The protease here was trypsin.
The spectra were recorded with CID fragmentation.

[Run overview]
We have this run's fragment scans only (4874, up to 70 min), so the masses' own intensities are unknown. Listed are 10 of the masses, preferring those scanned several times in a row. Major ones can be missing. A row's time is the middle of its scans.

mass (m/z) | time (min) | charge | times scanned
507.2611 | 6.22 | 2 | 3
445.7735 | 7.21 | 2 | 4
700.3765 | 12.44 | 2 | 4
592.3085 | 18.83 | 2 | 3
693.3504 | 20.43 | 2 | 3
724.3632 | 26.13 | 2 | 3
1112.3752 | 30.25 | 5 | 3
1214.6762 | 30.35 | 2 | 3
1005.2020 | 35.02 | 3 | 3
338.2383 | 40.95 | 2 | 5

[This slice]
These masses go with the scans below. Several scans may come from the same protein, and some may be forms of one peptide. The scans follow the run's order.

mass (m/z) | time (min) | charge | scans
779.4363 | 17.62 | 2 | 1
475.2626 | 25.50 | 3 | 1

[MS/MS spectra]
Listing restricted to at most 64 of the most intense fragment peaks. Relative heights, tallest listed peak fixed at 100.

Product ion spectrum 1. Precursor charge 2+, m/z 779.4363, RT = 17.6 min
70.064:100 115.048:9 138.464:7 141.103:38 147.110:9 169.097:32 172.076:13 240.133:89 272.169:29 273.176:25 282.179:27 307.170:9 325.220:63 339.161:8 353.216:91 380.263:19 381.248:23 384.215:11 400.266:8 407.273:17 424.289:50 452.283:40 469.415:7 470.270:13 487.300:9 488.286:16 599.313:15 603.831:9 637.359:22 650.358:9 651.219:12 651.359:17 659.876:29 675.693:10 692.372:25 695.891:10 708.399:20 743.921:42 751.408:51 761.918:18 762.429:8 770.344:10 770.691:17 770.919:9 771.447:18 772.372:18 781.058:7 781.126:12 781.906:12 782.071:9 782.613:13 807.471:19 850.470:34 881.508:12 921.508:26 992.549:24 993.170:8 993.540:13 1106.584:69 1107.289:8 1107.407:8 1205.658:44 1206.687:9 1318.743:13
Rank 1: GPQLLSAAVAYSKPR (confidence 70%); or other (confidence 30%)
Peak labels: imm(P) 70.06, y(2) 272.17, y(3) 400.27, y(4)-NH3 470.27, y(4) 487.30, y(5) 650.36, b(14)++ 692.37, precursor-NH3++ 770.92

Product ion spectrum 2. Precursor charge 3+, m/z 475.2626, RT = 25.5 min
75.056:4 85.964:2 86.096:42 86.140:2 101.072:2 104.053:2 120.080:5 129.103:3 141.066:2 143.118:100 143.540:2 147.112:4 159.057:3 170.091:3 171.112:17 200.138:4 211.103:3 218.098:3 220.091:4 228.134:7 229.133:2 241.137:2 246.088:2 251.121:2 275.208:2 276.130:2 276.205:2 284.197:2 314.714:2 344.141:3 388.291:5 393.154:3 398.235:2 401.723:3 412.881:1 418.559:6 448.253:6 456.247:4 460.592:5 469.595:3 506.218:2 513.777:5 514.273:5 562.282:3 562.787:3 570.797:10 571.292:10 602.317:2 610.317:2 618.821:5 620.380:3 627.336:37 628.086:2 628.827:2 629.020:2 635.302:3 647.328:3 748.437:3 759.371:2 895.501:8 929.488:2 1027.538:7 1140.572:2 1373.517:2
Rank 1: GILNMFQMTIKK (confidence 99%)
Peak labels: imm(L/I) 86.10, imm(Q) 101.07, imm(M) 104.05, imm(F) 120.08, y(1)-H2O 129.10, a(2) 143.12, y(1) 147.11, b(2) 171.11, internal LN-CO 200.14, internal LN 228.13, internal NM 246.09, y(2) 275.21, b(3) 284.20, y(3) 388.29, b(4) 398.24, y(10)+++ 418.56, y(7)++ 448.25, precursor-NH3+++ 469.60, y(8)++ 513.78, y(8)++ iso1 514.27, y(9)-NH3++ 562.28, y(9)-NH3++ iso1 562.79, y(9)++ 570.80, y(10)-NH3++ 618.82, y(5) 620.38, y(10)++ 627.34, y(6) 748.44, y(7) 895.50, y(9) 1140.57

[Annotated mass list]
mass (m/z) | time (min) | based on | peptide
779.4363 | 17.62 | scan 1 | GPQLLSAAVAYSKPR (uncertain)
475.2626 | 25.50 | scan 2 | GILNMFQMTIKK